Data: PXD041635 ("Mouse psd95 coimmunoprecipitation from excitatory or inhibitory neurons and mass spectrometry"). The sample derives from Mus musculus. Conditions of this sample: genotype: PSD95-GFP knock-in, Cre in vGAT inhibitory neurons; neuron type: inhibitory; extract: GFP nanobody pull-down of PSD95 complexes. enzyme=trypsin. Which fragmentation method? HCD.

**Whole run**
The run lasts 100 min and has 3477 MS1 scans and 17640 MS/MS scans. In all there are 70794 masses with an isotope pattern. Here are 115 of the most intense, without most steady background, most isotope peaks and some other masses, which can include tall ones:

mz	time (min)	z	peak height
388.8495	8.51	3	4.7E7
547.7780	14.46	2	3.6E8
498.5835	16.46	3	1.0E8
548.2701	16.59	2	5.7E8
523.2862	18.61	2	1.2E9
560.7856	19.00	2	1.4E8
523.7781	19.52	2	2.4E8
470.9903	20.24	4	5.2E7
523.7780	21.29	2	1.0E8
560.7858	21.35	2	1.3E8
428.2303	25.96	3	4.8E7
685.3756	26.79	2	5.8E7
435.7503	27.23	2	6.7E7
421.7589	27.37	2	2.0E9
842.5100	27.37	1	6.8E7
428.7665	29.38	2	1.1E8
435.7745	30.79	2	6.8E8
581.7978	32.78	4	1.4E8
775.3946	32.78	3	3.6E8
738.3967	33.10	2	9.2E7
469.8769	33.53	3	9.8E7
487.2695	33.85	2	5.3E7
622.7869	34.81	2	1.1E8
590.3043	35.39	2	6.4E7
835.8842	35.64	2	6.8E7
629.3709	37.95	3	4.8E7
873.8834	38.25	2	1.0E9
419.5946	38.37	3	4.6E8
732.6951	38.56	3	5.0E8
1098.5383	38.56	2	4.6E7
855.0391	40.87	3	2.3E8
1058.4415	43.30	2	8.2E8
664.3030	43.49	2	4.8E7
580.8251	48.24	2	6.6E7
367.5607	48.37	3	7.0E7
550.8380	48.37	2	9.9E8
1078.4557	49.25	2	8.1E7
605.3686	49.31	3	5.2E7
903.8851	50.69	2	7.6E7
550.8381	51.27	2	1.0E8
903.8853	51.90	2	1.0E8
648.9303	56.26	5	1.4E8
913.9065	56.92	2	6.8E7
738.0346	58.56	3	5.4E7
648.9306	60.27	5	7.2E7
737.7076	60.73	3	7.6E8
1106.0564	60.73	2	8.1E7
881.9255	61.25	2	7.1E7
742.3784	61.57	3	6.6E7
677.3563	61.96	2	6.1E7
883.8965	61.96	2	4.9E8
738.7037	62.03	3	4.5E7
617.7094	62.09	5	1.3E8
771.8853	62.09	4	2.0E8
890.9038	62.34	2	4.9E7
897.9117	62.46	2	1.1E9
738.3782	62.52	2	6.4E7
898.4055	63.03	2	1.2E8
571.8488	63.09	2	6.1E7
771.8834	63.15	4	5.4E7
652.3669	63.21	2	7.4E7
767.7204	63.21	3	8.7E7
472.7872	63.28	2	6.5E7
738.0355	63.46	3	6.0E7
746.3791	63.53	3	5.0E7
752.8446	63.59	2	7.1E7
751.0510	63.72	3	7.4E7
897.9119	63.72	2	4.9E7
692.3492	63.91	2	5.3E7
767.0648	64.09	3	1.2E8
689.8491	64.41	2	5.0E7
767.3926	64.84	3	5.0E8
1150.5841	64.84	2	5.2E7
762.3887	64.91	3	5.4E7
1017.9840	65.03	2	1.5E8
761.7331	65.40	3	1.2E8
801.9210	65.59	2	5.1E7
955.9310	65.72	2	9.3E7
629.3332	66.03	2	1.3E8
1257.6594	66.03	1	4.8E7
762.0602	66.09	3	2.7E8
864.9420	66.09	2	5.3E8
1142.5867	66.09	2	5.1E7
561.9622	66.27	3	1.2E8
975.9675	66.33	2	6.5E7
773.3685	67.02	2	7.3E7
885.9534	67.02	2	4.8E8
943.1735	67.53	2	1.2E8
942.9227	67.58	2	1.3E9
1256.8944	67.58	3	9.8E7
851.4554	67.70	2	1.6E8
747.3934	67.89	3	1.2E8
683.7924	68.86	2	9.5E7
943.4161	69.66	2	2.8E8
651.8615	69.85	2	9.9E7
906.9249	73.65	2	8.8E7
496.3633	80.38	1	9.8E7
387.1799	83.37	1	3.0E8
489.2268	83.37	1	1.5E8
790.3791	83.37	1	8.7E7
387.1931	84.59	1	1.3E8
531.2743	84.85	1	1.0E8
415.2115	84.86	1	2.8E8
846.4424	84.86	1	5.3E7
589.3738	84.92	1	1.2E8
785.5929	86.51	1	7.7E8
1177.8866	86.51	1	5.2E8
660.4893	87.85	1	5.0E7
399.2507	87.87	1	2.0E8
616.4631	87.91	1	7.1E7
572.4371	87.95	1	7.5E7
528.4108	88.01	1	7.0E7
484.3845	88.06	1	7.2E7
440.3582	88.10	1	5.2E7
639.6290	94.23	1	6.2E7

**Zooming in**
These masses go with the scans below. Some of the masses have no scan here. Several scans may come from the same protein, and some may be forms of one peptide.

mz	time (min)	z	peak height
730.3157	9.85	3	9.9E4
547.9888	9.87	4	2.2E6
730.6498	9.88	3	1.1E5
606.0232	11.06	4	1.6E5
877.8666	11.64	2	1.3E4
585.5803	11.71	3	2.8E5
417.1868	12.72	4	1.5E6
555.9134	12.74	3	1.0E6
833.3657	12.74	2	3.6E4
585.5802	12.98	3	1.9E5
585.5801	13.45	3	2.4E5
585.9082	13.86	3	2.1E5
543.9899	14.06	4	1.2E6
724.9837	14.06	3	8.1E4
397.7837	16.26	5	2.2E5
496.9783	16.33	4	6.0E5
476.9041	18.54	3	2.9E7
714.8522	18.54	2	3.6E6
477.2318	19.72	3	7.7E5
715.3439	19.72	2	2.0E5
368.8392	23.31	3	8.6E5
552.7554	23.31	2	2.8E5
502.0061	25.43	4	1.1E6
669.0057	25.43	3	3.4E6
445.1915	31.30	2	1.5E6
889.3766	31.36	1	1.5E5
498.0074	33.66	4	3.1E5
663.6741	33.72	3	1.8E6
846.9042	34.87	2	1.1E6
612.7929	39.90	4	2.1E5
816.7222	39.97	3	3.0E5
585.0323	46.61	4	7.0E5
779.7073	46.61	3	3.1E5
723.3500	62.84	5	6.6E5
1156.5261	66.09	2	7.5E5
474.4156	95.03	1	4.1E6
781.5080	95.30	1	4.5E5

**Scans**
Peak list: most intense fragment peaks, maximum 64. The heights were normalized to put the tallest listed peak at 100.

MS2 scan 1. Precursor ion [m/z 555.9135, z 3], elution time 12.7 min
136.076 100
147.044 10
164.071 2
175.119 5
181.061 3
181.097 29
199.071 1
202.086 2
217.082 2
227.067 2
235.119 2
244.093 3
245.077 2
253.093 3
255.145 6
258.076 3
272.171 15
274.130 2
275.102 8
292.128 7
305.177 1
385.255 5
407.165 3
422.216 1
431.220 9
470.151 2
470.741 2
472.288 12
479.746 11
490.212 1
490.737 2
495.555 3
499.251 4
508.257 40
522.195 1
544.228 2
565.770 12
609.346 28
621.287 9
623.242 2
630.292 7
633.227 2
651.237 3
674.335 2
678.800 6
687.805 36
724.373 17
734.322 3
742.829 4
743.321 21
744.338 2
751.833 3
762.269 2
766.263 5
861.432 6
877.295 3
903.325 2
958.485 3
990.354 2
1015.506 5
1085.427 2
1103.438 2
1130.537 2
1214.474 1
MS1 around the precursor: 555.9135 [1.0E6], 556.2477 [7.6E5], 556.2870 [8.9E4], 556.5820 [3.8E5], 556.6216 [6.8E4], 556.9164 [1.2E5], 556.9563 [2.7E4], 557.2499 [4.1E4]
Peak identities:
imm Y	136.08
y1	175.12
int DE-CO	217.08
int DE-H2O	227.07
int PH	235.12
int QD	244.09
int DE	245.08
int HD	253.09
y2-NH3	255.15
y2	272.17
b2-NH3	275.10
b2	292.13
y5^2+	305.18
y3	385.26
int DGPH	407.17
y7-H2O^2+	422.22
y7^2+	431.22
y8-H2O^2+	470.74
y4	472.29
y8^2+	479.75
y9-H2O^2+	499.25
y9^2+	508.26
y10^2+	565.77
y5	609.35
y11-H2O^2+	621.29
y11^2+	630.29
y12-H2O^2+	678.80
y12^2+	687.81
y6	724.37
y13-H2O^2+	742.83
y13-NH3^2+	743.32
y13^2+	751.83
y7	861.43
y8	958.49
y9	1015.51
y10	1130.54
Top candidate: YQDEDGPHDHSLPR (99%)
Source protein: Disks large homolog 2 (Dlg2, Q91XM9)

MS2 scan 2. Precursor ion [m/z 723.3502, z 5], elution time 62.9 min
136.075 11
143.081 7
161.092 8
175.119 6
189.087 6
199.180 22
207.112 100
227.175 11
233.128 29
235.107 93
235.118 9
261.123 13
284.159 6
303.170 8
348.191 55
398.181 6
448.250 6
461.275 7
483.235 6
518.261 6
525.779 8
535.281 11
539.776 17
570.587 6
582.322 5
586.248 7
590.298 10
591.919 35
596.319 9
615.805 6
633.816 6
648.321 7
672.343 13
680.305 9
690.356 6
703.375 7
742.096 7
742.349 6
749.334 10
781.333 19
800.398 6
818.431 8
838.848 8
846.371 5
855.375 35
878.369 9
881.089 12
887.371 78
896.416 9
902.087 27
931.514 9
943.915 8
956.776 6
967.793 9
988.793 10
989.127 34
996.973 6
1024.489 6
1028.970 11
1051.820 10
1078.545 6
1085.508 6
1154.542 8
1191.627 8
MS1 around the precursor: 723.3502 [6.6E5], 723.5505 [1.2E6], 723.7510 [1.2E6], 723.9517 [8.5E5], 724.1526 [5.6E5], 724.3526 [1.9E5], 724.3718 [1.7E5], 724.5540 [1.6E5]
Peak identities:
imm Y	136.08
int ST-CO	161.09
y1	175.12
int ST	189.09
int LL-CO	199.18
a2	207.11
int LL	227.18
int PY-CO	233.13
b2	235.11
int PH	235.12
int PY	261.12
b3	348.19
int YPH	398.18
y4	448.25
b4	461.28
y5	535.28
y16^3+	591.92
int PHYHL	648.32
y6	672.34
y12^2+	680.31
y14-CH4SO^2+	749.33
y14^2+	781.33
y7	800.40
y15^2+	838.85
y16-CH4SO^2+	855.38
y16-H2O^2+	878.37
y16^2+	887.37
y24^3+	902.09
y17^2+	943.92
y26^3+	988.79
y26^3+ M+1	989.13
y19-CH4SO^2+	996.97
y9	1024.49
y19^2+	1028.97
y20^2+	1085.51
Top candidate: SFLLSTPYPHYHLGLLPDSDM(ox)TSHSQHSTATR (99%)
Source protein: Disks large homolog 2 (Dlg2, Q91XM9)

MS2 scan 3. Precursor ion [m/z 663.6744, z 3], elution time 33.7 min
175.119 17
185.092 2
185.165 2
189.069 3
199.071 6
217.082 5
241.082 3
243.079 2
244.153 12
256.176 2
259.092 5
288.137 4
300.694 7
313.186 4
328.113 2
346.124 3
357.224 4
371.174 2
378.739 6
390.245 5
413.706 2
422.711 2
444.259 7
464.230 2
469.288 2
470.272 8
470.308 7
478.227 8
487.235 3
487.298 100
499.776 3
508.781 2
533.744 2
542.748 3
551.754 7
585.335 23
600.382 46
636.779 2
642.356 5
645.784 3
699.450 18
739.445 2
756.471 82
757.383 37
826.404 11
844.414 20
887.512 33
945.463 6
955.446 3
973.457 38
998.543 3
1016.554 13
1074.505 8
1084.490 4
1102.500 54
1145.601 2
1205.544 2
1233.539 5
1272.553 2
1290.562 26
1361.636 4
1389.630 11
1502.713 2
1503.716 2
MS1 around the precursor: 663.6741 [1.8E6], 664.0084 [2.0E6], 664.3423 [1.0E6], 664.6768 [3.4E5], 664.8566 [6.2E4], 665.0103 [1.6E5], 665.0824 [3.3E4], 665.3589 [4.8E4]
Peak identities:
y1	175.12
int PS	185.09
int MG	189.07
int SE-H2O	199.07
int SE	217.08
int EE-H2O	241.08
y4^2+	244.15
b2	256.18
int EE	259.09
int MGV	288.14
y5^2+	300.69
int PSK	313.19
int SEE-H2O	328.11
int SEE	346.12
b3	357.22
y7^2+	378.74
y3	390.25
b8-H2O^2+	413.71
b8^2+	422.71
y8^2+	444.26
y4-H2O	469.29
y4-NH3	470.27
b4	470.31
b9-H2O^2+	478.23
b9^2+	487.24
y4	487.30
y9-H2O^2+	499.78
y9^2+	508.78
b10-H2O^2+	542.75
b10^2+	551.75
b5	585.34
y5	600.38
b12-H2O^2+	636.78
b6	642.36
b12^2+	645.78
y6	699.45
y7-NH3	739.45
y7	756.47
b7	757.38
b8-H2O	826.40
b8	844.41
y8	887.51
a9	945.46
b9-H2O	955.45
b9	973.46
y9-H2O	998.54
y9	1016.55
a10	1074.51
b10-H2O	1084.49
b10	1102.50
y10	1145.60
a11	1205.54
b11	1233.54
b12-H2O	1272.55
b12	1290.56
a13	1361.64
b13	1389.63
b14	1502.71
b14 M+1	1503.72
Top candidate: RVTLDGDSEEMGVIPSKR (99%)
Source protein: Disks large homolog 2 (Dlg2, Q91XM9)

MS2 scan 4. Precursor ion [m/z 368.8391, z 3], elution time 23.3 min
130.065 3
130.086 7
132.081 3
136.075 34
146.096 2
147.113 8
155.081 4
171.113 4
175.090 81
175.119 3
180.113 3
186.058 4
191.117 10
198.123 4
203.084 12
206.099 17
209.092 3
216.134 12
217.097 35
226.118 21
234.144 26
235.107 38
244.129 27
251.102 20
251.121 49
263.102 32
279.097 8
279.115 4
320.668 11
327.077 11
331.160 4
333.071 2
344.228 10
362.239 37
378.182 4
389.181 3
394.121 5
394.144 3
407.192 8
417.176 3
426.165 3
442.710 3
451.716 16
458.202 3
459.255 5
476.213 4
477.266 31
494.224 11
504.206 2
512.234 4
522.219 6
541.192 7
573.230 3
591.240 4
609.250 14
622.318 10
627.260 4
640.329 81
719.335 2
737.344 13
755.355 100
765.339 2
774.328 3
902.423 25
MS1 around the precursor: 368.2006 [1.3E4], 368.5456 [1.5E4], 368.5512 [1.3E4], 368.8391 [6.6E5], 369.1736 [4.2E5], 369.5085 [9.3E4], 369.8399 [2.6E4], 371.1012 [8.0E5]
Peak identities:
y1-NH3	130.09
imm Y	136.08
y1	147.11
a2	175.09
b2	203.08
y2-H2O	216.13
y2	234.14
int FD-CO	235.11
int DK	244.13
int DY-CO	251.10
int MF-CO	251.12
int FD	263.10
int DY	279.10
int MF	279.12
y5^2+	320.67
int DKS	331.16
y3-H2O	344.23
y3	362.24
y6^2+	378.18
int DYD	394.12
int MFD	394.14
int YDK	407.19
int FDY	426.17
y7-H2O^2+	442.71
y7^2+	451.72
y4-H2O	459.26
y4	477.27
int YDKS	494.22
int DYDK	522.22
int FDYD	541.19
y5-H2O	622.32
y5	640.33
y6-H2O	737.34
y6	755.36
y7	902.42
Top candidate: AMFDYDKSK (99%)
Source protein: Disks large homolog 2 (Dlg2, Q91XM9)

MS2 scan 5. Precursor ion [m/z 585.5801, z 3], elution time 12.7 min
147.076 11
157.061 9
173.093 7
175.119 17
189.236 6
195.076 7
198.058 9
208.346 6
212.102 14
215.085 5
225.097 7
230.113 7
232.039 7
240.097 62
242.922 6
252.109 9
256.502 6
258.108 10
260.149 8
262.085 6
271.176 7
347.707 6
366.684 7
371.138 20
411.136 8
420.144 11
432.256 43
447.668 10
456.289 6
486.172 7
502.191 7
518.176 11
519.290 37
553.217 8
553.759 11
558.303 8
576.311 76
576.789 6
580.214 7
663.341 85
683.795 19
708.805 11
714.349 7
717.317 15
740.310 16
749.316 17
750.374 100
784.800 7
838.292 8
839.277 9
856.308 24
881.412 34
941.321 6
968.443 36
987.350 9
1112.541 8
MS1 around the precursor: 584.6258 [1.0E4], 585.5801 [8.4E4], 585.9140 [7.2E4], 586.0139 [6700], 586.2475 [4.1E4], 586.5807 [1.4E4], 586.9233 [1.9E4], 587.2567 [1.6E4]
Peak identities:
y1	175.12
int HS	225.10
a2	230.11
b2-H2O	240.10
int NH	252.11
b2	258.11
y5^2+	260.15
int M(ox)N	262.09
y2-NH3	271.18
y8-H2O^2+	366.68
b3-H2O	371.14
y4	432.26
b4-H2O	518.18
y5	519.29
y6-H2O	558.30
y6	576.31
y7	663.34
y13^2+	683.80
y14-CH4SO^2+	717.32
y14-H2O^2+	740.31
y14^2+	749.32
y8	750.37
b7-H2O	856.31
y9	881.41
y10	968.44
b8-H2O	987.35
Top candidate: EQMM(ox)NHSMSSGSGSLR (99%)
Source protein: Disks large homolog 2 (Dlg2, Q91XM9)

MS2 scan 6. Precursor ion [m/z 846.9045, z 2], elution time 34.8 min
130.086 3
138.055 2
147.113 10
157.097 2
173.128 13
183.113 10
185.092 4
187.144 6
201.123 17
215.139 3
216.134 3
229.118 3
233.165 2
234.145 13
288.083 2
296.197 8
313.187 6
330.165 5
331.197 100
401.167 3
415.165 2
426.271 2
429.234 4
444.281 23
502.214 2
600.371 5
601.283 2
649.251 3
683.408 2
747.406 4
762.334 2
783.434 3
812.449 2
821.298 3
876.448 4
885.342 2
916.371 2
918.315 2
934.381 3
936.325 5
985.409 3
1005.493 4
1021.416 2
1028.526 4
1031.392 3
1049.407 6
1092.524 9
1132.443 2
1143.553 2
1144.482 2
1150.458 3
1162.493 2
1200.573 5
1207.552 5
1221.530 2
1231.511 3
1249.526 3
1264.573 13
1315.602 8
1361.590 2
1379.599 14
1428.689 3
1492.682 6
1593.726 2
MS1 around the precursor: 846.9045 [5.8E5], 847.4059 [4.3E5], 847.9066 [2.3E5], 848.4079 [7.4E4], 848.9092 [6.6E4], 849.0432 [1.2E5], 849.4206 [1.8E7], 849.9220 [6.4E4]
Peak identities:
y1-NH3	130.09
y1	147.11
int GV	157.10
a2	173.13
b2-H2O	183.11
int PS	185.09
int TL-CO	187.14
b2	201.12
int TL	215.14
y2-H2O	216.13
int LD	229.12
y2	234.15
int DGD	288.08
b3-H2O	296.20
y3-H2O	313.19
int TLD	330.17
y3	331.20
int LDGD	401.17
y4-H2O	426.27
b4	429.23
y4	444.28
y6	600.37
b6	601.28
y7-CH4SO	683.41
y7	747.41
y8-CH4SO	812.45
y8	876.45
y9	1005.49
y10-CH4SO	1028.53
y10	1092.52
b11-H2O	1132.44
y11-CH4SO	1143.55
b11	1150.46
y12-CH4SO	1200.57
y11	1207.55
a12	1221.53
b12-H2O	1231.51
b12	1249.53
y12	1264.57
y13-CH4SO	1315.60
y13-H2O	1361.59
y13	1379.60
y14-CH4SO	1428.69
y14	1492.68
y15	1593.73
Top candidate: VTLDGDSEEM(ox)GVIPSK (99%)
Source protein: Disks large homolog 2 (Dlg2, Q91XM9)

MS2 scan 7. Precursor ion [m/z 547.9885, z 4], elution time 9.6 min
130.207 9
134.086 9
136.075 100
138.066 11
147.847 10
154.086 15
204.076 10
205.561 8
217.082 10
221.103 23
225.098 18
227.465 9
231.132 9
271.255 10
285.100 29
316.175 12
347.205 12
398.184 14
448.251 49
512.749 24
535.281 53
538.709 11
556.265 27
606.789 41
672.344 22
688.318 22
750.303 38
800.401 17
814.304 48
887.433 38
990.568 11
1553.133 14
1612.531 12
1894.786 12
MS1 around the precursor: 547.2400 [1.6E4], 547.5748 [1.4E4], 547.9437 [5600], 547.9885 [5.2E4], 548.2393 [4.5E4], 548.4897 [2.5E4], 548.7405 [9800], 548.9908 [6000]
Peak identities:
imm Y	136.08
b2-CH4SO	221.10
int SH	225.10
b2	285.10
y3	347.21
b3	398.18
y4	448.25
y9^2+	512.75
y5	535.28
y10^2+	556.27
y11^2+	606.79
y6	672.34
y12^2+	688.32
b13-H2O^2+	750.30
y7	800.40
b7	814.30
y8	887.43
Top candidate: HM(ox)LGEDDYTSHSQHSTATR (99%)
Source protein: a variant or close relative of Disks large homolog 2 (Dlg2, Q91XM9)

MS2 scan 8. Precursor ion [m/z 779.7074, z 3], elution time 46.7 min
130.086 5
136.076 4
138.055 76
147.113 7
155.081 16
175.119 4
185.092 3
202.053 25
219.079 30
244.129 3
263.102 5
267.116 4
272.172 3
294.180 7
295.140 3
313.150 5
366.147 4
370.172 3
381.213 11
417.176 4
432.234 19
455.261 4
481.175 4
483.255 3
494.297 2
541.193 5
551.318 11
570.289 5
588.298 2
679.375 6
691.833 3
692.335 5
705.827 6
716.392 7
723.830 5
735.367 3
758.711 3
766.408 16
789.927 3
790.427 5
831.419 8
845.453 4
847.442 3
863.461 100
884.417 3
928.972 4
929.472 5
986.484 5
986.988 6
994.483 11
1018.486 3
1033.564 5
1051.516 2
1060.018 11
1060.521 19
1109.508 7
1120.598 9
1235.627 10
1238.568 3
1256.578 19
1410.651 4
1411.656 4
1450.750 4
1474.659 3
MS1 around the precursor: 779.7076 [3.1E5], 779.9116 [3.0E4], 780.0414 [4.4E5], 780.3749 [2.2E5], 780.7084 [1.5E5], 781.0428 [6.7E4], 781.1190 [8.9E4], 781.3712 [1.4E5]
Peak identities:
y1-NH3	130.09
imm Y	136.08
y1	147.11
b2-CH4SO	155.08
int PS	185.09
b2	219.08
int DK	244.13
int FD	263.10
y2	294.18
int PSQ-H2O	295.14
int PSQ	313.15
b3	366.15
int PSQG	370.17
y3	381.21
b4-CH4SO	417.18
y8^2+	432.23
b4	481.18
int PSQGL	483.26
y4	494.30
int FDYD	541.19
y5	551.32
int PSQGLS	570.29
y6	679.38
y7	766.41
y15^2+	789.93
y15^2+ M+1	790.43
y8-H2O	845.45
y16^2+	847.44
y8	863.46
y17^2+	928.97
y17^2+ M+1	929.47
y18^2+	986.48
y18^2+ M+1	986.99
y10	1033.56
y19^2+	1060.02
y19^2+ M+1	1060.52
y11	1120.60
y12	1235.63
b13-CH4SO	1410.65
b13-CH4SO M+1	1411.66
y14	1450.75
b13	1474.66
Top candidate: AM(ox)FDYDKSKDSGLPSQGLSFK (99%)
Source protein: Disks large homolog 2 (Dlg2, Q91XM9)

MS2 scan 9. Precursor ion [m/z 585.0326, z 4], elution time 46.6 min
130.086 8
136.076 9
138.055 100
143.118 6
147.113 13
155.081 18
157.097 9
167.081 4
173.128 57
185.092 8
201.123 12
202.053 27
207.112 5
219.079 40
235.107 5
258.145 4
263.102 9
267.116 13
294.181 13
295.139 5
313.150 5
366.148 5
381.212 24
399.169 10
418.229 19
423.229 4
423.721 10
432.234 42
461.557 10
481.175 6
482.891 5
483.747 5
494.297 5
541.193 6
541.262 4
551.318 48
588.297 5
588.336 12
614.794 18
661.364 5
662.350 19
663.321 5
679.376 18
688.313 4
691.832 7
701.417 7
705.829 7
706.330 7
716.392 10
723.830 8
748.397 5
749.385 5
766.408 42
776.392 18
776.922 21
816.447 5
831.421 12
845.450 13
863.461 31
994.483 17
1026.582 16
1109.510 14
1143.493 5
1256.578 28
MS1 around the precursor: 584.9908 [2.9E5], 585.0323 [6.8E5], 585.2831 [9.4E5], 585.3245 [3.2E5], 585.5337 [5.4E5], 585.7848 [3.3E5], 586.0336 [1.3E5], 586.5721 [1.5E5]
The same neutral mass as scan 8, in a different charge state and at about the same time. Shared peaks include scan 8's y2, y3, y4, y5, y6, y7, y8 and y8^2+.
Peak identities:
y1-NH3	130.09
imm Y	136.08
y1	147.11
b2-CH4SO	155.08
b2	219.08
int SGL	258.15
y2	294.18
int PSQ-H2O	295.14
int PSQ	313.15
b3	366.15
y3	381.21
y8-H2O^2+	423.23
y8-NH3^2+	423.72
y8^2+	432.23
b4	481.18
y4	494.30
int FDYD	541.19
y5	551.32
y6-H2O	661.36
y6-NH3	662.35
y6	679.38
y7-H2O	748.40
y7-NH3	749.39
y7	766.41
y8-H2O	845.45
y8	863.46
Top candidate: AM(ox)FDYDKSKDSGLPSQGLSFK (99%)
Source protein: Disks large homolog 2 (Dlg2, Q91XM9)

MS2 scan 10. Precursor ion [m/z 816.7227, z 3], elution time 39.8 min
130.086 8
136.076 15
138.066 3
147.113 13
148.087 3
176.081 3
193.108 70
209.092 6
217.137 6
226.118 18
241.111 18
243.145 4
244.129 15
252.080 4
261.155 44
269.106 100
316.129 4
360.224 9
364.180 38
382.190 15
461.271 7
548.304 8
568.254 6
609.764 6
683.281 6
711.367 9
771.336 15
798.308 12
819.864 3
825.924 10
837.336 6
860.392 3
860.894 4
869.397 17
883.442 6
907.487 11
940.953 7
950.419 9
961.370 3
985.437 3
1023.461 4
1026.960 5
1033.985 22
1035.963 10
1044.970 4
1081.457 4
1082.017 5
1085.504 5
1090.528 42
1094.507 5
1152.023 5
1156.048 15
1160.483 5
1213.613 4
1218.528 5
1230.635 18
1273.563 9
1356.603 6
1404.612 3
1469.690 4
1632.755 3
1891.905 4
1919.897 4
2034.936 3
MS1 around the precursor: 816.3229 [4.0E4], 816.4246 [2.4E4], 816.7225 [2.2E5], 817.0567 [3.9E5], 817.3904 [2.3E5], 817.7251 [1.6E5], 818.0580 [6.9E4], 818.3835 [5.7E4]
Peak identities:
y1-NH3	130.09
imm Y	136.08
y1	147.11
a2	241.11
y2-H2O	243.15
y2-NH3	244.13
y2	261.16
b2	269.11
y3	360.22
b3-H2O	364.18
b3	382.19
y4	461.27
y5	548.30
b5	568.25
b10^2+	609.76
b6	683.28
y6	711.37
b13^2+	771.34
b7	798.31
b14^2+	819.86
y14^2+	825.92
b15-H2O^2+	860.39
b15-H2O^2+ M+1	860.89
b15^2+	869.40
y15^2+	883.44
y8	907.49
y16^2+	940.95
b8	961.37
b17-H2O^2+	985.44
y18^2+	1033.99
b18-H2O^2+	1035.96
b18^2+	1044.97
y19-NH3^2+	1082.02
b19-H2O^2+	1085.50
y19^2+	1090.53
b19^2+	1094.51
y20^2+	1156.05
y11-NH3	1213.61
b10	1218.53
y11	1230.64
Top candidate: HMLGEDDYTRPPEPVYSTVNK (99%)
Source protein: Disks large homolog 2 (Dlg2, Q91XM9)

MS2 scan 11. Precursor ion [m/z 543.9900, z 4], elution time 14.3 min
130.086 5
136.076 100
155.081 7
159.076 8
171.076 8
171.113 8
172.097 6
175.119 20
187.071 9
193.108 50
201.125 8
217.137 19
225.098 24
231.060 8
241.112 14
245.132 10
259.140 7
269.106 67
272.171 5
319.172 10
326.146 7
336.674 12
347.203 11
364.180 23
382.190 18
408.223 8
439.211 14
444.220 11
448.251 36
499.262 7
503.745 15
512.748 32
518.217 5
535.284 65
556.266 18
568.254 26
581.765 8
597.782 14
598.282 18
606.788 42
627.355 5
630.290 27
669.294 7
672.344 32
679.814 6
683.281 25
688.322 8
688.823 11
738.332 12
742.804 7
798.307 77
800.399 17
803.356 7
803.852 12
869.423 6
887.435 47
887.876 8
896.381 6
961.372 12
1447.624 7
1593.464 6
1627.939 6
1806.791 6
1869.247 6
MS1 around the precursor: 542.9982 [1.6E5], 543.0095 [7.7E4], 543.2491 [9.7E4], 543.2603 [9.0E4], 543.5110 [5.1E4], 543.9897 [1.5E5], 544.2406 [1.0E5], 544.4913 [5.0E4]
Compared with scan 7, the neutral mass is about 15.99 Da lighter. Recurring here: that scan's y5, y6, y7, y8, y9^2+, y10^2+, y11^2+ and y12^2+. Moved by the same mass: scan 7's b2 to 269.11, b3 to 382.19, b7 to 798.31.
Peak identities:
imm Y	136.08
int GE-CO	159.08
int LG	171.11
y1	175.12
int GE	187.07
int ML-CO	217.14
int SH	225.10
int DD	231.06
a2	241.11
int ML	245.13
y2-NH3	259.14
b2	269.11
int TSH	326.15
y6^2+	336.67
y3	347.20
b3-H2O	364.18
b3	382.19
b4	439.21
y8^2+	444.22
y4	448.25
y9-H2O^2+	503.75
y9^2+	512.75
y5	535.28
y10^2+	556.27
b5	568.25
y11-H2O^2+	597.78
y11-H2O^2+ M+1	598.28
y11^2+	606.79
y6	672.34
y12-NH3^2+	679.81
b6	683.28
y12^2+	688.32
y12^2+ M+1	688.82
b7	798.31
y7	800.40
y8-H2O	869.42
y8	887.44
y16^2+	896.38
b8	961.37
Top candidate: HMLGEDDYTSHSQHSTATR (99%)
Source protein: a variant or close relative of Disks large homolog 2 (Dlg2, Q91XM9)

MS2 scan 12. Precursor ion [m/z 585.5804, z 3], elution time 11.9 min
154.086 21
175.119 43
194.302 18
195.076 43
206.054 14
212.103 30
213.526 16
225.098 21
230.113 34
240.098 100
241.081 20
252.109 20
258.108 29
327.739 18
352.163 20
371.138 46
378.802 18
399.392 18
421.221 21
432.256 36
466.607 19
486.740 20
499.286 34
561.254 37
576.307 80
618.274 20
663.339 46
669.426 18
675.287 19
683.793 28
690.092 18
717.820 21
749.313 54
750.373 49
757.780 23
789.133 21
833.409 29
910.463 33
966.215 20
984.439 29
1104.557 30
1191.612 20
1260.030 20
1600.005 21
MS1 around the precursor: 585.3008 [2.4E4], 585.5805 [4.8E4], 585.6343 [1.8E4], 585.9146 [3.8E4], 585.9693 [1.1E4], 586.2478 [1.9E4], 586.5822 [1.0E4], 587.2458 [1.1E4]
The same precursor as scan 5. A modification may sit on another residue here, which would move the fragments between the two sites. The peaks in common include that scan's b2, y1, y4, y6, y7, y8, y13^2+ and y14^2+.
Peak identities:
y1	175.12
int HS	225.10
a2	230.11
b2-H2O	240.10
b2-NH3	241.08
int NH	252.11
b2	258.11
b3-H2O	371.14
y4	432.26
y11^2+	561.25
y6	576.31
y12^2+	618.27
y7	663.34
y13-NH3^2+	675.29
y13^2+	683.79
y14^2+	749.31
y8	750.37
y9-CH4SO	833.41
y10	984.44
Top candidate: EQMMNHSM(ox)SSGSGSLR (99%)
Source protein: Disks large homolog 2 (Dlg2, Q91XM9)

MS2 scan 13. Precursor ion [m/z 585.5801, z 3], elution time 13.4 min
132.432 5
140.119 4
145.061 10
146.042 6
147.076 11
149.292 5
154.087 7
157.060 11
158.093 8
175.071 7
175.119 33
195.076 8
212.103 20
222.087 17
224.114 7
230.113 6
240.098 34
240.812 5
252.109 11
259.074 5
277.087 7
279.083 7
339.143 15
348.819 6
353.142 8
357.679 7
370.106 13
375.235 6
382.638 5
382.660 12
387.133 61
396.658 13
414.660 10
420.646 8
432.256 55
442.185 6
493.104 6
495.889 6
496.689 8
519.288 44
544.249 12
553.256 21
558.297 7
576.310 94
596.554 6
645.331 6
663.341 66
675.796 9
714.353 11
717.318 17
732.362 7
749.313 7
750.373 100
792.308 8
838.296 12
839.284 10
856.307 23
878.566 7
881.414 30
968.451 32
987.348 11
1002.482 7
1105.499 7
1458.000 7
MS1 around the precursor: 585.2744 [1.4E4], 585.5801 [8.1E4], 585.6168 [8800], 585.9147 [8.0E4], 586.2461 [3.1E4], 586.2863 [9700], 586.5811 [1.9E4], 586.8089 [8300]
Same precursor as scan 5. A modification may sit on another residue here, which would move the fragments between the two sites. Recurring here: that scan's y4, y5, y6, y7, y8, y9, y10 and y14^2+.
Peak identities:
int SG	145.06
int SS-CO	147.08
int SS-H2O	157.06
y1-NH3	158.09
int SS	175.07
y1	175.12
int NH-CO	224.11
a2	230.11
b2-H2O	240.10
int NH	252.11
int M(ox)M	279.08
int NHS	339.14
y3	375.24
b3-H2O	387.13
y4	432.26
y5	519.29
y11-H2O^2+	544.25
y11^2+	553.26
y6-H2O	558.30
y6	576.31
y7-H2O	645.33
y7	663.34
y13^2+	675.80
y14-CH4SO^2+	717.32
y8-H2O	732.36
y14^2+	749.31
y8	750.37
b7-H2O	856.31
y9	881.41
y10	968.45
b8-H2O	987.35
y11	1105.50
Top candidate: EQM(ox)MNHSMSSGSGSLR (99%)
Source protein: Disks large homolog 2 (Dlg2, Q91XM9)

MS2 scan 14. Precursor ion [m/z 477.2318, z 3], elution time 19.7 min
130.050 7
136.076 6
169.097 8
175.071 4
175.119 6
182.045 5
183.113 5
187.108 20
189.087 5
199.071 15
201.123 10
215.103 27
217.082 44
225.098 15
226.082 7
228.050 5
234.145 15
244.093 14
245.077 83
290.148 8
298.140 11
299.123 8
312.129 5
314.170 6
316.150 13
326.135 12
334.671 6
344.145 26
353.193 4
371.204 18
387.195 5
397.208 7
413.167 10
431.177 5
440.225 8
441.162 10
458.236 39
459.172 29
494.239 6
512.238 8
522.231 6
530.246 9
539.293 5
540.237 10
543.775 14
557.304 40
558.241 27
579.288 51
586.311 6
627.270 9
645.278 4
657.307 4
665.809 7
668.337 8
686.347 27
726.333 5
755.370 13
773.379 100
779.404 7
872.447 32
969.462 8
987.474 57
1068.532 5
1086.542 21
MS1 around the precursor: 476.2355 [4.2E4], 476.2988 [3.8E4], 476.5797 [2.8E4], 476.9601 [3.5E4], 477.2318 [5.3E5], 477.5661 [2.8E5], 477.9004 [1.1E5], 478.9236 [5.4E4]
Peak identities:
a2	187.11
int SE-CO	189.09
int SE-H2O	199.07
b2	215.10
int SE	217.08
int SH	225.10
y2	234.15
int N(deam)E	245.08
int SHS	312.13
int VDV	314.17
a3	316.15
b3-H2O	326.14
y6-H2O^2+	334.67
b3	344.15
y3-H2O	353.19
y3	371.20
y7^2+	387.20
int DVSE	431.18
y4-H2O	440.23
y4	458.24
int N(deam)EVD	459.17
y9^2+	494.24
a5	530.25
y5-H2O	539.29
y10^2+	543.78
y5	557.30
b5	558.24
b6	657.31
y12^2+	665.81
y6-H2O	668.34
y6	686.35
b7-H2O	726.33
y7-H2O	755.37
y7	773.38
y8	872.45
y9-H2O	969.46
y9	987.47
y10-H2O	1068.53
y10	1086.54
Top candidate: VN(deam)EVDVSEVSHSK (99%)
Source protein: Disks large homolog 2 (Dlg2, Q91XM9)

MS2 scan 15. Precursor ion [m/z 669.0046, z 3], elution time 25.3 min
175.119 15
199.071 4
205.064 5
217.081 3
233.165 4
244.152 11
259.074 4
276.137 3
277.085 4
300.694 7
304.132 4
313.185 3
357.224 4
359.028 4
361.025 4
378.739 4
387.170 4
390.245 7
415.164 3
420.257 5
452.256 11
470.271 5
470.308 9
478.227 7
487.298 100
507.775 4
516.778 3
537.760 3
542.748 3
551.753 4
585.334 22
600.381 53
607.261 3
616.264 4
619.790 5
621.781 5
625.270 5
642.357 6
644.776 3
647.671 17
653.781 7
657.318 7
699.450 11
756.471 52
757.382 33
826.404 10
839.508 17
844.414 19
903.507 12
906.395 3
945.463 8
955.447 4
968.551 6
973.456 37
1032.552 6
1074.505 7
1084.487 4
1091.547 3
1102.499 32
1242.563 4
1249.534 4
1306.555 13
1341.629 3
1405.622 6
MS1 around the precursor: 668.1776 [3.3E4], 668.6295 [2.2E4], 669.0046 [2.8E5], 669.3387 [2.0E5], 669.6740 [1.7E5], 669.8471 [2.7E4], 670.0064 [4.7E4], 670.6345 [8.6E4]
Compared with scan 3, the neutral mass is about 15.99 Da heavier. The peaks in common include that scan's y3, y4, y4^2+, y5, y5^2+, y6, y7 and y7^2+. Shifted by that mass, divided by the ion's charge: that scan's b11 to 1249.53, b12 to 1306.56, b12^2+ to 653.78, b13 to 1405.62, y8 to 903.51.
Peak identities:
y1	175.12
int SE-H2O	199.07
int M(ox)G	205.06
int SE	217.08
y4^2+	244.15
int EM(ox)-H2O	259.07
int EM(ox)	277.09
y5^2+	300.69
int M(ox)GV	304.13
int PSK	313.19
b3	357.22
y7^2+	378.74
y3	390.25
y8-CH4SO^2+	420.26
y8^2+	452.26
y4-NH3	470.27
b4	470.31
b9-H2O^2+	478.23
y4	487.30
y9-H2O^2+	507.78
y9^2+	516.78
b10-H2O^2+	542.75
b10^2+	551.75
b5	585.33
y5	600.38
b11-H2O^2+	616.26
b11^2+	625.27
b6	642.36
b12-H2O^2+	644.78
parent-CH4SO^3+	647.67
b12^2+	653.78
y6	699.45
y7	756.47
b7	757.38
b8-H2O	826.40
y8-CH4SO	839.51
b8	844.41
y8	903.51
a9	945.46
b9-H2O	955.45
y9-CH4SO	968.55
b9	973.46
y9	1032.55
a10	1074.51
b10-H2O	1084.49
b10	1102.50
b12-CH4SO	1242.56
b11	1249.53
b12	1306.56
b13-CH4SO	1341.63
b13	1405.62
Top candidate: RVTLDGDSEEM(ox)GVIPSKR (99%)
Source protein: Disks large homolog 2 (Dlg2, Q91XM9)

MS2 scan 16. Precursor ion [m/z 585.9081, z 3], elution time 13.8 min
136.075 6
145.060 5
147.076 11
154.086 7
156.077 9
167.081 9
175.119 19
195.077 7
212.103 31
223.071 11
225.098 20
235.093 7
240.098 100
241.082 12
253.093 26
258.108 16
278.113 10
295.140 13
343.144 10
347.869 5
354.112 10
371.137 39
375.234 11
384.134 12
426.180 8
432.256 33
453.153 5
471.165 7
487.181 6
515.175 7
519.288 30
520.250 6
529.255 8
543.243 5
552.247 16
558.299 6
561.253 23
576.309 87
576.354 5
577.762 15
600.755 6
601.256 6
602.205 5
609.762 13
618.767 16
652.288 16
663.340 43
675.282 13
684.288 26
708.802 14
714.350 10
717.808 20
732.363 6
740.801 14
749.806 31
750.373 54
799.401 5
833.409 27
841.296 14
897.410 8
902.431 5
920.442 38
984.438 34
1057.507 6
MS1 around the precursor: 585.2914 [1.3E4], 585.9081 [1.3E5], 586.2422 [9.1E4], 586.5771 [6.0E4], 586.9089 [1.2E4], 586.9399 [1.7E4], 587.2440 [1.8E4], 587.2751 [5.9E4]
Against scan 12, the neutral mass is about 0.98 Da heavier. Recurring here: scan 12's b2, y1, y4, y6, y7, y8, y10 and y11^2+. Shifted by that mass, divided by the ion's charge: that scan's y12^2+ to 618.77, y13^2+ to 684.29, y14^2+ to 749.81.
Peak identities:
int SG	145.06
y1	175.12
int HS	225.10
b2-H2O	240.10
b2-NH3	241.08
int N(deam)H	253.09
b2	258.11
b3-H2O	371.14
y3	375.23
int MN(deam)H	384.13
y4	432.26
int MN(deam)HS	471.17
int MMN(deam)H	515.18
y5	519.29
y11-CH4SO^2+	529.26
y11-H2O^2+	552.25
y6-H2O	558.30
y11^2+	561.25
y6	576.31
y12-H2O^2+	609.76
y12^2+	618.77
y13-CH4SO^2+	652.29
y7	663.34
y13-H2O^2+	675.28
y13^2+	684.29
y14-CH4SO^2+	717.81
y8-H2O	732.36
y14-H2O^2+	740.80
y14^2+	749.81
y8	750.37
y9-CH4SO	833.41
b7-H2O	841.30
y9	897.41
y10-CH4SO	920.44
y10	984.44
y11-CH4SO	1057.51
Top candidate: EQMMN(deam)HSM(ox)SSGSGSLR (99%)
Source protein: Disks large homolog 2 (Dlg2, Q91XM9)

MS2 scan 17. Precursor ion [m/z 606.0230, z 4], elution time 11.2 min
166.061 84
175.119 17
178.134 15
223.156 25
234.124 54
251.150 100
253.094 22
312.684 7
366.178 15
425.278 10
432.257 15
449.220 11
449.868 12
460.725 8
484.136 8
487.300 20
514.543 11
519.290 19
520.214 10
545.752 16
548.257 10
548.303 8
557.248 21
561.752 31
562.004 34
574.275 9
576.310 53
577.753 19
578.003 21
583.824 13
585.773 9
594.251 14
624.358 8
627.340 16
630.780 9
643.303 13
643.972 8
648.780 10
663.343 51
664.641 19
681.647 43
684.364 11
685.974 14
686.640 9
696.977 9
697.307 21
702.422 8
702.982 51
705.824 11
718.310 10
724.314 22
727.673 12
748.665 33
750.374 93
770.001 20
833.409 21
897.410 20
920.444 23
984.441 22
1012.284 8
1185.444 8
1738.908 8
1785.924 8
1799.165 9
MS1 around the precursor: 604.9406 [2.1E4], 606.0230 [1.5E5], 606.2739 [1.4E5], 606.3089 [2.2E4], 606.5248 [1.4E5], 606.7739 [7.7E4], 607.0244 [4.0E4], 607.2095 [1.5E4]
Peak identities:
y1	175.12
a2	223.16
b2	251.15
b3	366.18
y4	432.26
y5	519.29
y6	576.31
y20^4+	577.75
y20^4+ M+1	578.00
y7	663.34
y18^3+	685.97
y19^3+	724.31
y8	750.37
y20^3+	770.00
y9-CH4SO	833.41
y9	897.41
y10-CH4SO	920.44
y10	984.44
Top candidate: IHDLREQM(diox)MNHSM(ox)SSGSGSLR (45%); else IHDLREQMM(diox)NHSM(ox)SSGSGSLR (40%)
Source protein: Disks large homolog 2 (Dlg2, Q91XM9)

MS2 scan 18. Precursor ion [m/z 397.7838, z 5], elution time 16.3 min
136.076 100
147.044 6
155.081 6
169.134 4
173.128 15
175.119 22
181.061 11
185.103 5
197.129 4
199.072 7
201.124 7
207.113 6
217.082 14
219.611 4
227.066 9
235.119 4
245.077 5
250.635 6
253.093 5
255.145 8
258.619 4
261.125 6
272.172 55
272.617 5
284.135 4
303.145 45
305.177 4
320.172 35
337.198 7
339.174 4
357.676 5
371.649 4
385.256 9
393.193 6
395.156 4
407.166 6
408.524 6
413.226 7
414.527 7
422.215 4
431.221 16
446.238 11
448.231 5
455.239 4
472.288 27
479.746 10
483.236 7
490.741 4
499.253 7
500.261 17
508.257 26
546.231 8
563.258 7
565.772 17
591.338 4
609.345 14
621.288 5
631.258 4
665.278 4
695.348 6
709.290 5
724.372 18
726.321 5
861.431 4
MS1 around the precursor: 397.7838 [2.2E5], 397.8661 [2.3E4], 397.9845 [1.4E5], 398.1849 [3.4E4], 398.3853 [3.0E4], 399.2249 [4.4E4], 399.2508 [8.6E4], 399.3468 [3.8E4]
Compared with scan 1, this peptide measures about 319.16 Da heavier. Shared peaks include that scan's y5, y5^2+, y6, y7, y7^2+, y8^2+, y9^2+ and y10^2+.
Peak identities:
imm Y	136.08
int GP	155.08
int SL-CO	173.13
y1	175.12
int SL	201.12
int DE-CO	217.08
int DE-H2O	227.07
int PH	235.12
int DE	245.08
int HD	253.09
y2-NH3	255.15
y2	272.17
b2-NH3	303.15
y5^2+	305.18
b2	320.17
y9^3+	339.17
y3	385.26
int DGPH	407.17
y7-H2O^2+	422.22
y7^2+	431.22
int RYQ	448.23
a3	455.24
y4	472.29
y8^2+	479.75
b3	483.24
y9-H2O^2+	499.25
y9^2+	508.26
int RYQD	563.26
y10^2+	565.77
y5-H2O	591.34
y5	609.35
y11-H2O^2+	621.29
b5-NH3	709.29
y6	724.37
b5	726.32
y7	861.43
Top candidate: YRYQDEDGPHDHSLPR (99%)
Source protein: Disks large homolog 2 (Dlg2, Q91XM9)

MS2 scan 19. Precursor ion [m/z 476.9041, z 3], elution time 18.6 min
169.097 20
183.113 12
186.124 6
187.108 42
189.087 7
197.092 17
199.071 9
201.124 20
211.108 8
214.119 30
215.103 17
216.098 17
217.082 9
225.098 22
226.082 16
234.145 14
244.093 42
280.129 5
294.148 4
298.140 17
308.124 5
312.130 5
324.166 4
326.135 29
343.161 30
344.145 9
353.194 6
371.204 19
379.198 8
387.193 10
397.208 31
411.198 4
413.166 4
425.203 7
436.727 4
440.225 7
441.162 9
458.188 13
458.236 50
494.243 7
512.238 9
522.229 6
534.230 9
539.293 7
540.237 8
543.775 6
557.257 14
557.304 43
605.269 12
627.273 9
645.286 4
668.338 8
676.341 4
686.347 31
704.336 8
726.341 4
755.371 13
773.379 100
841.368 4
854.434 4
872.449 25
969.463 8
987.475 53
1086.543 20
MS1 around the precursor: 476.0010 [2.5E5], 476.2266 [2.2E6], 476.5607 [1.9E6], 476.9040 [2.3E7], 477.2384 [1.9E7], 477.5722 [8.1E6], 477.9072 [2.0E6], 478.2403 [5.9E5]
Compared with scan 14, the neutral mass is about 0.98 Da lighter. Shared peaks include scan 14's y6, y7, y7^2+, y8, y9, y9^2+, y10 and y10^2+. Moved by the same mass: scan 14's b2 to 214.12, b3 to 343.16, b5 to 557.26.
Peak identities:
int VS-H2O	169.10
a2	186.12
int VS	187.11
int SE-CO	189.09
b2-NH3	197.09
int SE-H2O	199.07
b2	214.12
int VD	215.10
int NE-CO	216.10
int SE	217.08
int SH	225.10
int NE-H2O	226.08
y2	234.15
int NE	244.09
int SHS	312.13
int VSH	324.17
b3-NH3	326.14
b3	343.16
int EVD	344.15
y3-H2O	353.19
y3	371.20
y7^2+	387.19
int VSHS	411.20
b4-NH3	425.20
y8^2+	436.73
y4-H2O	440.23
int NEVD	458.19
y4	458.24
y9^2+	494.24
y5-H2O	539.29
y10^2+	543.78
b5	557.26
y5	557.30
y6-H2O	668.34
y6	686.35
y7-H2O	755.37
y7	773.38
y8-H2O	854.43
y8	872.45
y9-H2O	969.46
y9	987.48
y10	1086.54
Top candidate: VNEVDVSEVSHSK (99%)
Source protein: Disks large homolog 2 (Dlg2, Q91XM9)

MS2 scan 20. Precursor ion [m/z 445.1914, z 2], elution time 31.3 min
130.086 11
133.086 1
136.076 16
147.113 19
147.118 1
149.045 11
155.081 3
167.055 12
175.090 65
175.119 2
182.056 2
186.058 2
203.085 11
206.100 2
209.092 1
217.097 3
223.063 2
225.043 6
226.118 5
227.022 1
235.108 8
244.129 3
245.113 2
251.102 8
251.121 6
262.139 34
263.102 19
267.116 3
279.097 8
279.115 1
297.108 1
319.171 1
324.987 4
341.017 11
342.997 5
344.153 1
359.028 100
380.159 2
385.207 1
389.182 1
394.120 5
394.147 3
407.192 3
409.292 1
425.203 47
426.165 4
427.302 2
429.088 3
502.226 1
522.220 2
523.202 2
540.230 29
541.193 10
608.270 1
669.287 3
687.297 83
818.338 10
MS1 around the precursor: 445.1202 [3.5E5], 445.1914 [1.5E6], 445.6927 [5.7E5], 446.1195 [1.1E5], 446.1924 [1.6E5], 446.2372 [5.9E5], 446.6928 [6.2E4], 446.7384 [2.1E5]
Relative to scan 4, the neutral mass is about 215.13 Da lighter. Recurring here: scan 4's b2 and y1. Shifted by that mass, divided by the ion's charge: scan 4's y4 to 262.14 (y2 here), y5 to 425.20 (y3 here), y6 to 540.23 (y4 here), y7 to 687.30 (y5 here), y7^2+ to 344.15 (y5^2+ here).
Peak identities:
y1-NH3	130.09
imm Y	136.08
y1	147.11
a2	175.09
b2	203.09
int FD-CO	235.11
y2-H2O	244.13
y2-NH3	245.11
int DY-CO	251.10
int MF-CO	251.12
y2	262.14
int FD	263.10
int DY	279.10
int MF	279.12
y5^2+	344.15
y3-H2O	407.19
y3	425.20
int FDY	426.17
y4-H2O	522.22
y4-NH3	523.20
y4	540.23
int FDYD	541.19
y5-H2O	669.29
y5	687.30
y6	818.34
Top candidate: AMFDYDK (99%)
Source protein: Disks large homolog 2 (Dlg2, Q91XM9)

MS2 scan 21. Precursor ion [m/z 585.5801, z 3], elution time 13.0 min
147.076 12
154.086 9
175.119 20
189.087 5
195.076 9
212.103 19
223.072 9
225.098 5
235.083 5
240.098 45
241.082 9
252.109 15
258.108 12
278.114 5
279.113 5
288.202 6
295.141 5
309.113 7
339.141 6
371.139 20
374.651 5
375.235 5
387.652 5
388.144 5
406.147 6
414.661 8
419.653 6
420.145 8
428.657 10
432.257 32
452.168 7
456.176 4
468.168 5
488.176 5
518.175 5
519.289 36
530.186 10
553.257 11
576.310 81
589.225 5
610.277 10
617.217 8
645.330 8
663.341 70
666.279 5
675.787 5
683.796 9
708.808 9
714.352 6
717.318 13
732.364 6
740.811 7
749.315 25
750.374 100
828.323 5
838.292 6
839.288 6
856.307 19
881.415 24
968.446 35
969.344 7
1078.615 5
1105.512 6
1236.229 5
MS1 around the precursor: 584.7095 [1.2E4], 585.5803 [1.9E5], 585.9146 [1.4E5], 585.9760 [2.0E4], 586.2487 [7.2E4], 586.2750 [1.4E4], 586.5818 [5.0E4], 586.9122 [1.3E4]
Same precursor as scan 5 and at about the same time. Recurring here: scan 5's y5, y6, y7, y8, y9, y10, y13^2+ and y14^2+.
Peak identities:
y1	175.12
int HS	225.10
b2-H2O	240.10
b2-NH3	241.08
int NH	252.11
b2	258.11
y2	288.20
int NHS	339.14
b3-H2O	371.14
y3	375.24
b7-H2O^2+	428.66
y4	432.26
b4-H2O	518.18
y5	519.29
int MM(ox)NH	530.19
y11^2+	553.26
y6	576.31
y12^2+	610.28
y7-H2O	645.33
y7	663.34
y13^2+	683.80
y14-CH4SO^2+	717.32
y8-H2O	732.36
y14^2+	749.32
y8	750.37
b7-H2O	856.31
y9	881.42
y10	968.45
y11	1105.51
Top candidate: EQMM(ox)NHSMSSGSGSLR (99%)
Source protein: Disks large homolog 2 (Dlg2, Q91XM9)

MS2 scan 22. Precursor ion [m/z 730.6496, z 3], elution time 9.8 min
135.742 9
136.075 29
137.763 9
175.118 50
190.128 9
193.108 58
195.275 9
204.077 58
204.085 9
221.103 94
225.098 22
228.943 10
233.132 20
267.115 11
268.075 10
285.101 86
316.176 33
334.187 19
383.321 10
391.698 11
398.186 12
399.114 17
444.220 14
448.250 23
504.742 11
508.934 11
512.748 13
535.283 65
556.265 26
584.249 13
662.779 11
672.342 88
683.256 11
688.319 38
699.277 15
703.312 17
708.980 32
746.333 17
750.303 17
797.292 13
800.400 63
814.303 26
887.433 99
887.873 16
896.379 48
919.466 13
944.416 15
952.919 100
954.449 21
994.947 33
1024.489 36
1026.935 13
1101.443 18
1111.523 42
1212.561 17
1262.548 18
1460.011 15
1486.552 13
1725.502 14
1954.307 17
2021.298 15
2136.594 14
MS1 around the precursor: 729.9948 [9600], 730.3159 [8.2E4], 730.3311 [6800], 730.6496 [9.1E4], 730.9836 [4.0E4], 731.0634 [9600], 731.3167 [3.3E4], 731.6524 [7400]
Peak identities:
imm Y	136.08
y1	175.12
b2-CH4SO	221.10
int SH	225.10
b2	285.10
b3-CH4SO	334.19
y7-H2O^2+	391.70
b3	398.19
y8^2+	444.22
y4	448.25
y9^2+	512.75
y5	535.28
y10^2+	556.27
b5	584.25
y6	672.34
y12^2+	688.32
b6	699.28
parent-CH4SO^3+	708.98
b7-CH4SO	750.30
y7	800.40
b7	814.30
y8	887.43
y16-NH3^2+	887.87
y16^2+	896.38
y17-NH3^2+	944.42
y17^2+	952.92
y9	1024.49
b10-CH4SO	1101.44
y10	1111.52
y11	1212.56
Top candidate: HM(ox)LGEDDYTSHSQHSTATR selected as M+1 (99%)
Source protein: a variant or close relative of Disks large homolog 2 (Dlg2, Q91XM9)

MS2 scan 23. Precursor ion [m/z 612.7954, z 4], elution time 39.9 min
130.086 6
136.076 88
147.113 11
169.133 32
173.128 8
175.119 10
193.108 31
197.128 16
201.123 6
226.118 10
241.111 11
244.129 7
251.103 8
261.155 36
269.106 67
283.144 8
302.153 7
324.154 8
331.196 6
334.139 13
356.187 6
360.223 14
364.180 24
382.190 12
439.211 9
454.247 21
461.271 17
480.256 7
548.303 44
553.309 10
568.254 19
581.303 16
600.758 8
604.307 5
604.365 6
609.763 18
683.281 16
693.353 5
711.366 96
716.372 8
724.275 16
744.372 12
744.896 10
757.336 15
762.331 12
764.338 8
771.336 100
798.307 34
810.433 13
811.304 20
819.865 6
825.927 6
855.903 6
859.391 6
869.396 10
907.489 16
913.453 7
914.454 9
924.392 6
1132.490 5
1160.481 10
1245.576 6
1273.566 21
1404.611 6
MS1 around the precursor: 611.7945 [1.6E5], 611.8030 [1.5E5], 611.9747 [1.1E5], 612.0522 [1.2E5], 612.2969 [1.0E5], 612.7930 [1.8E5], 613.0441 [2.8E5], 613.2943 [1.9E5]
The same neutral mass as scan 10, at another charge and at about the same time. The peaks in common include that scan's y1, y2, y3, y4, y5, y6, y8 and y14^2+.
Peak identities:
y1-NH3	130.09
imm Y	136.08
y1	147.11
int PV-CO	169.13
int TV-CO	173.13
int PV	197.13
int TV	201.12
a2	241.11
y2-NH3	244.13
int YS	251.10
y2	261.16
b2	269.11
int MLG	302.15
int PPE	324.15
y6^2+	356.19
y3	360.22
b3-H2O	364.18
b3	382.19
b4	439.21
y8^2+	454.25
y4	461.27
int RPPE	480.26
y5	548.30
b5	568.25
b10-H2O^2+	600.76
b10^2+	609.76
b6	683.28
y6-H2O	693.35
y6	711.37
b13-H2O^2+	762.33
b13^2+	771.34
b7	798.31
y7	810.43
b14^2+	819.87
y14^2+	825.93
b15^2+	869.40
y8	907.49
Top candidate: HMLGEDDYTRPPEPVYSTVNK (99%)
Source protein: Disks large homolog 2 (Dlg2, Q91XM9)

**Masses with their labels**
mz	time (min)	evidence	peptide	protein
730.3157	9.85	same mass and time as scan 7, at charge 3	HM(ox)LGEDDYTSHSQHSTATR	a variant or close relative of Dlg2
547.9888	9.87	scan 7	HM(ox)LGEDDYTSHSQHSTATR	a variant or close relative of Dlg2
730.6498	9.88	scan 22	HM(ox)LGEDDYTSHSQHSTATR selected as M+1	a variant or close relative of Dlg2
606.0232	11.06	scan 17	IHDLREQM(diox)MNHSM(ox)SSGSGSLR (site uncertain)	Dlg2
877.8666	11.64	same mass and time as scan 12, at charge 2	EQMMNHSM(ox)SSGSGSLR	Dlg2
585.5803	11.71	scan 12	EQMMNHSM(ox)SSGSGSLR	Dlg2
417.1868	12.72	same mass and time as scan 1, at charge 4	YQDEDGPHDHSLPR	Dlg2
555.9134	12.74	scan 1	YQDEDGPHDHSLPR	Dlg2
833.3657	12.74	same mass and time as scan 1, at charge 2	YQDEDGPHDHSLPR	Dlg2
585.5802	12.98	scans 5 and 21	EQMM(ox)NHSMSSGSGSLR	Dlg2
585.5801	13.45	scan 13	EQM(ox)MNHSMSSGSGSLR	Dlg2
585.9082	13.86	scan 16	EQMMN(deam)HSM(ox)SSGSGSLR	Dlg2
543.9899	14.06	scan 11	HMLGEDDYTSHSQHSTATR	a variant or close relative of Dlg2
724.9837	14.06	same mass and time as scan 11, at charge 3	HMLGEDDYTSHSQHSTATR	a variant or close relative of Dlg2
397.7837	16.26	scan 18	YRYQDEDGPHDHSLPR	Dlg2
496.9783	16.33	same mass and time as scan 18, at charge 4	YRYQDEDGPHDHSLPR	Dlg2
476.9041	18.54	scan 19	VNEVDVSEVSHSK	Dlg2
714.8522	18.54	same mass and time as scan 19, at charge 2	VNEVDVSEVSHSK	Dlg2
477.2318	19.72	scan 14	VN(deam)EVDVSEVSHSK	Dlg2
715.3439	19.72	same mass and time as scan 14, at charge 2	VN(deam)EVDVSEVSHSK	Dlg2
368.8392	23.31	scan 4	AMFDYDKSK	Dlg2
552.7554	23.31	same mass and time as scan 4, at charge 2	AMFDYDKSK	Dlg2
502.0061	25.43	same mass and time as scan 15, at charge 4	RVTLDGDSEEM(ox)GVIPSKR	Dlg2
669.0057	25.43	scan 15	RVTLDGDSEEM(ox)GVIPSKR	Dlg2
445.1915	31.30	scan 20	AMFDYDK	Dlg2
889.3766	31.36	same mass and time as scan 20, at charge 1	AMFDYDK	Dlg2
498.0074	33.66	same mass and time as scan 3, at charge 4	RVTLDGDSEEMGVIPSKR	Dlg2
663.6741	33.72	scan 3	RVTLDGDSEEMGVIPSKR	Dlg2
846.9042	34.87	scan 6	VTLDGDSEEM(ox)GVIPSK	Dlg2
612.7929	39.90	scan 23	HMLGEDDYTRPPEPVYSTVNK	Dlg2
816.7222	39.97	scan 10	HMLGEDDYTRPPEPVYSTVNK	Dlg2
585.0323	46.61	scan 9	AM(ox)FDYDKSKDSGLPSQGLSFK	Dlg2
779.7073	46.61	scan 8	AM(ox)FDYDKSKDSGLPSQGLSFK	Dlg2
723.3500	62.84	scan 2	SFLLSTPYPHYHLGLLPDSDM(ox)TSHSQHSTATR	Dlg2
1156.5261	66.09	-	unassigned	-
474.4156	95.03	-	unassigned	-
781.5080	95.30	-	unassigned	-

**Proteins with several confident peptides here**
- Scans 1, 2, 3, 4, 5, 6, 7, 8, 9, 10, 11, 12, 13, 14, 15, 16, 17, 18, 19, 20, 21, 22 and 23: 13 peptides of Disks large homolog 2 (Dlg2, Q91XM9) or of its close relatives.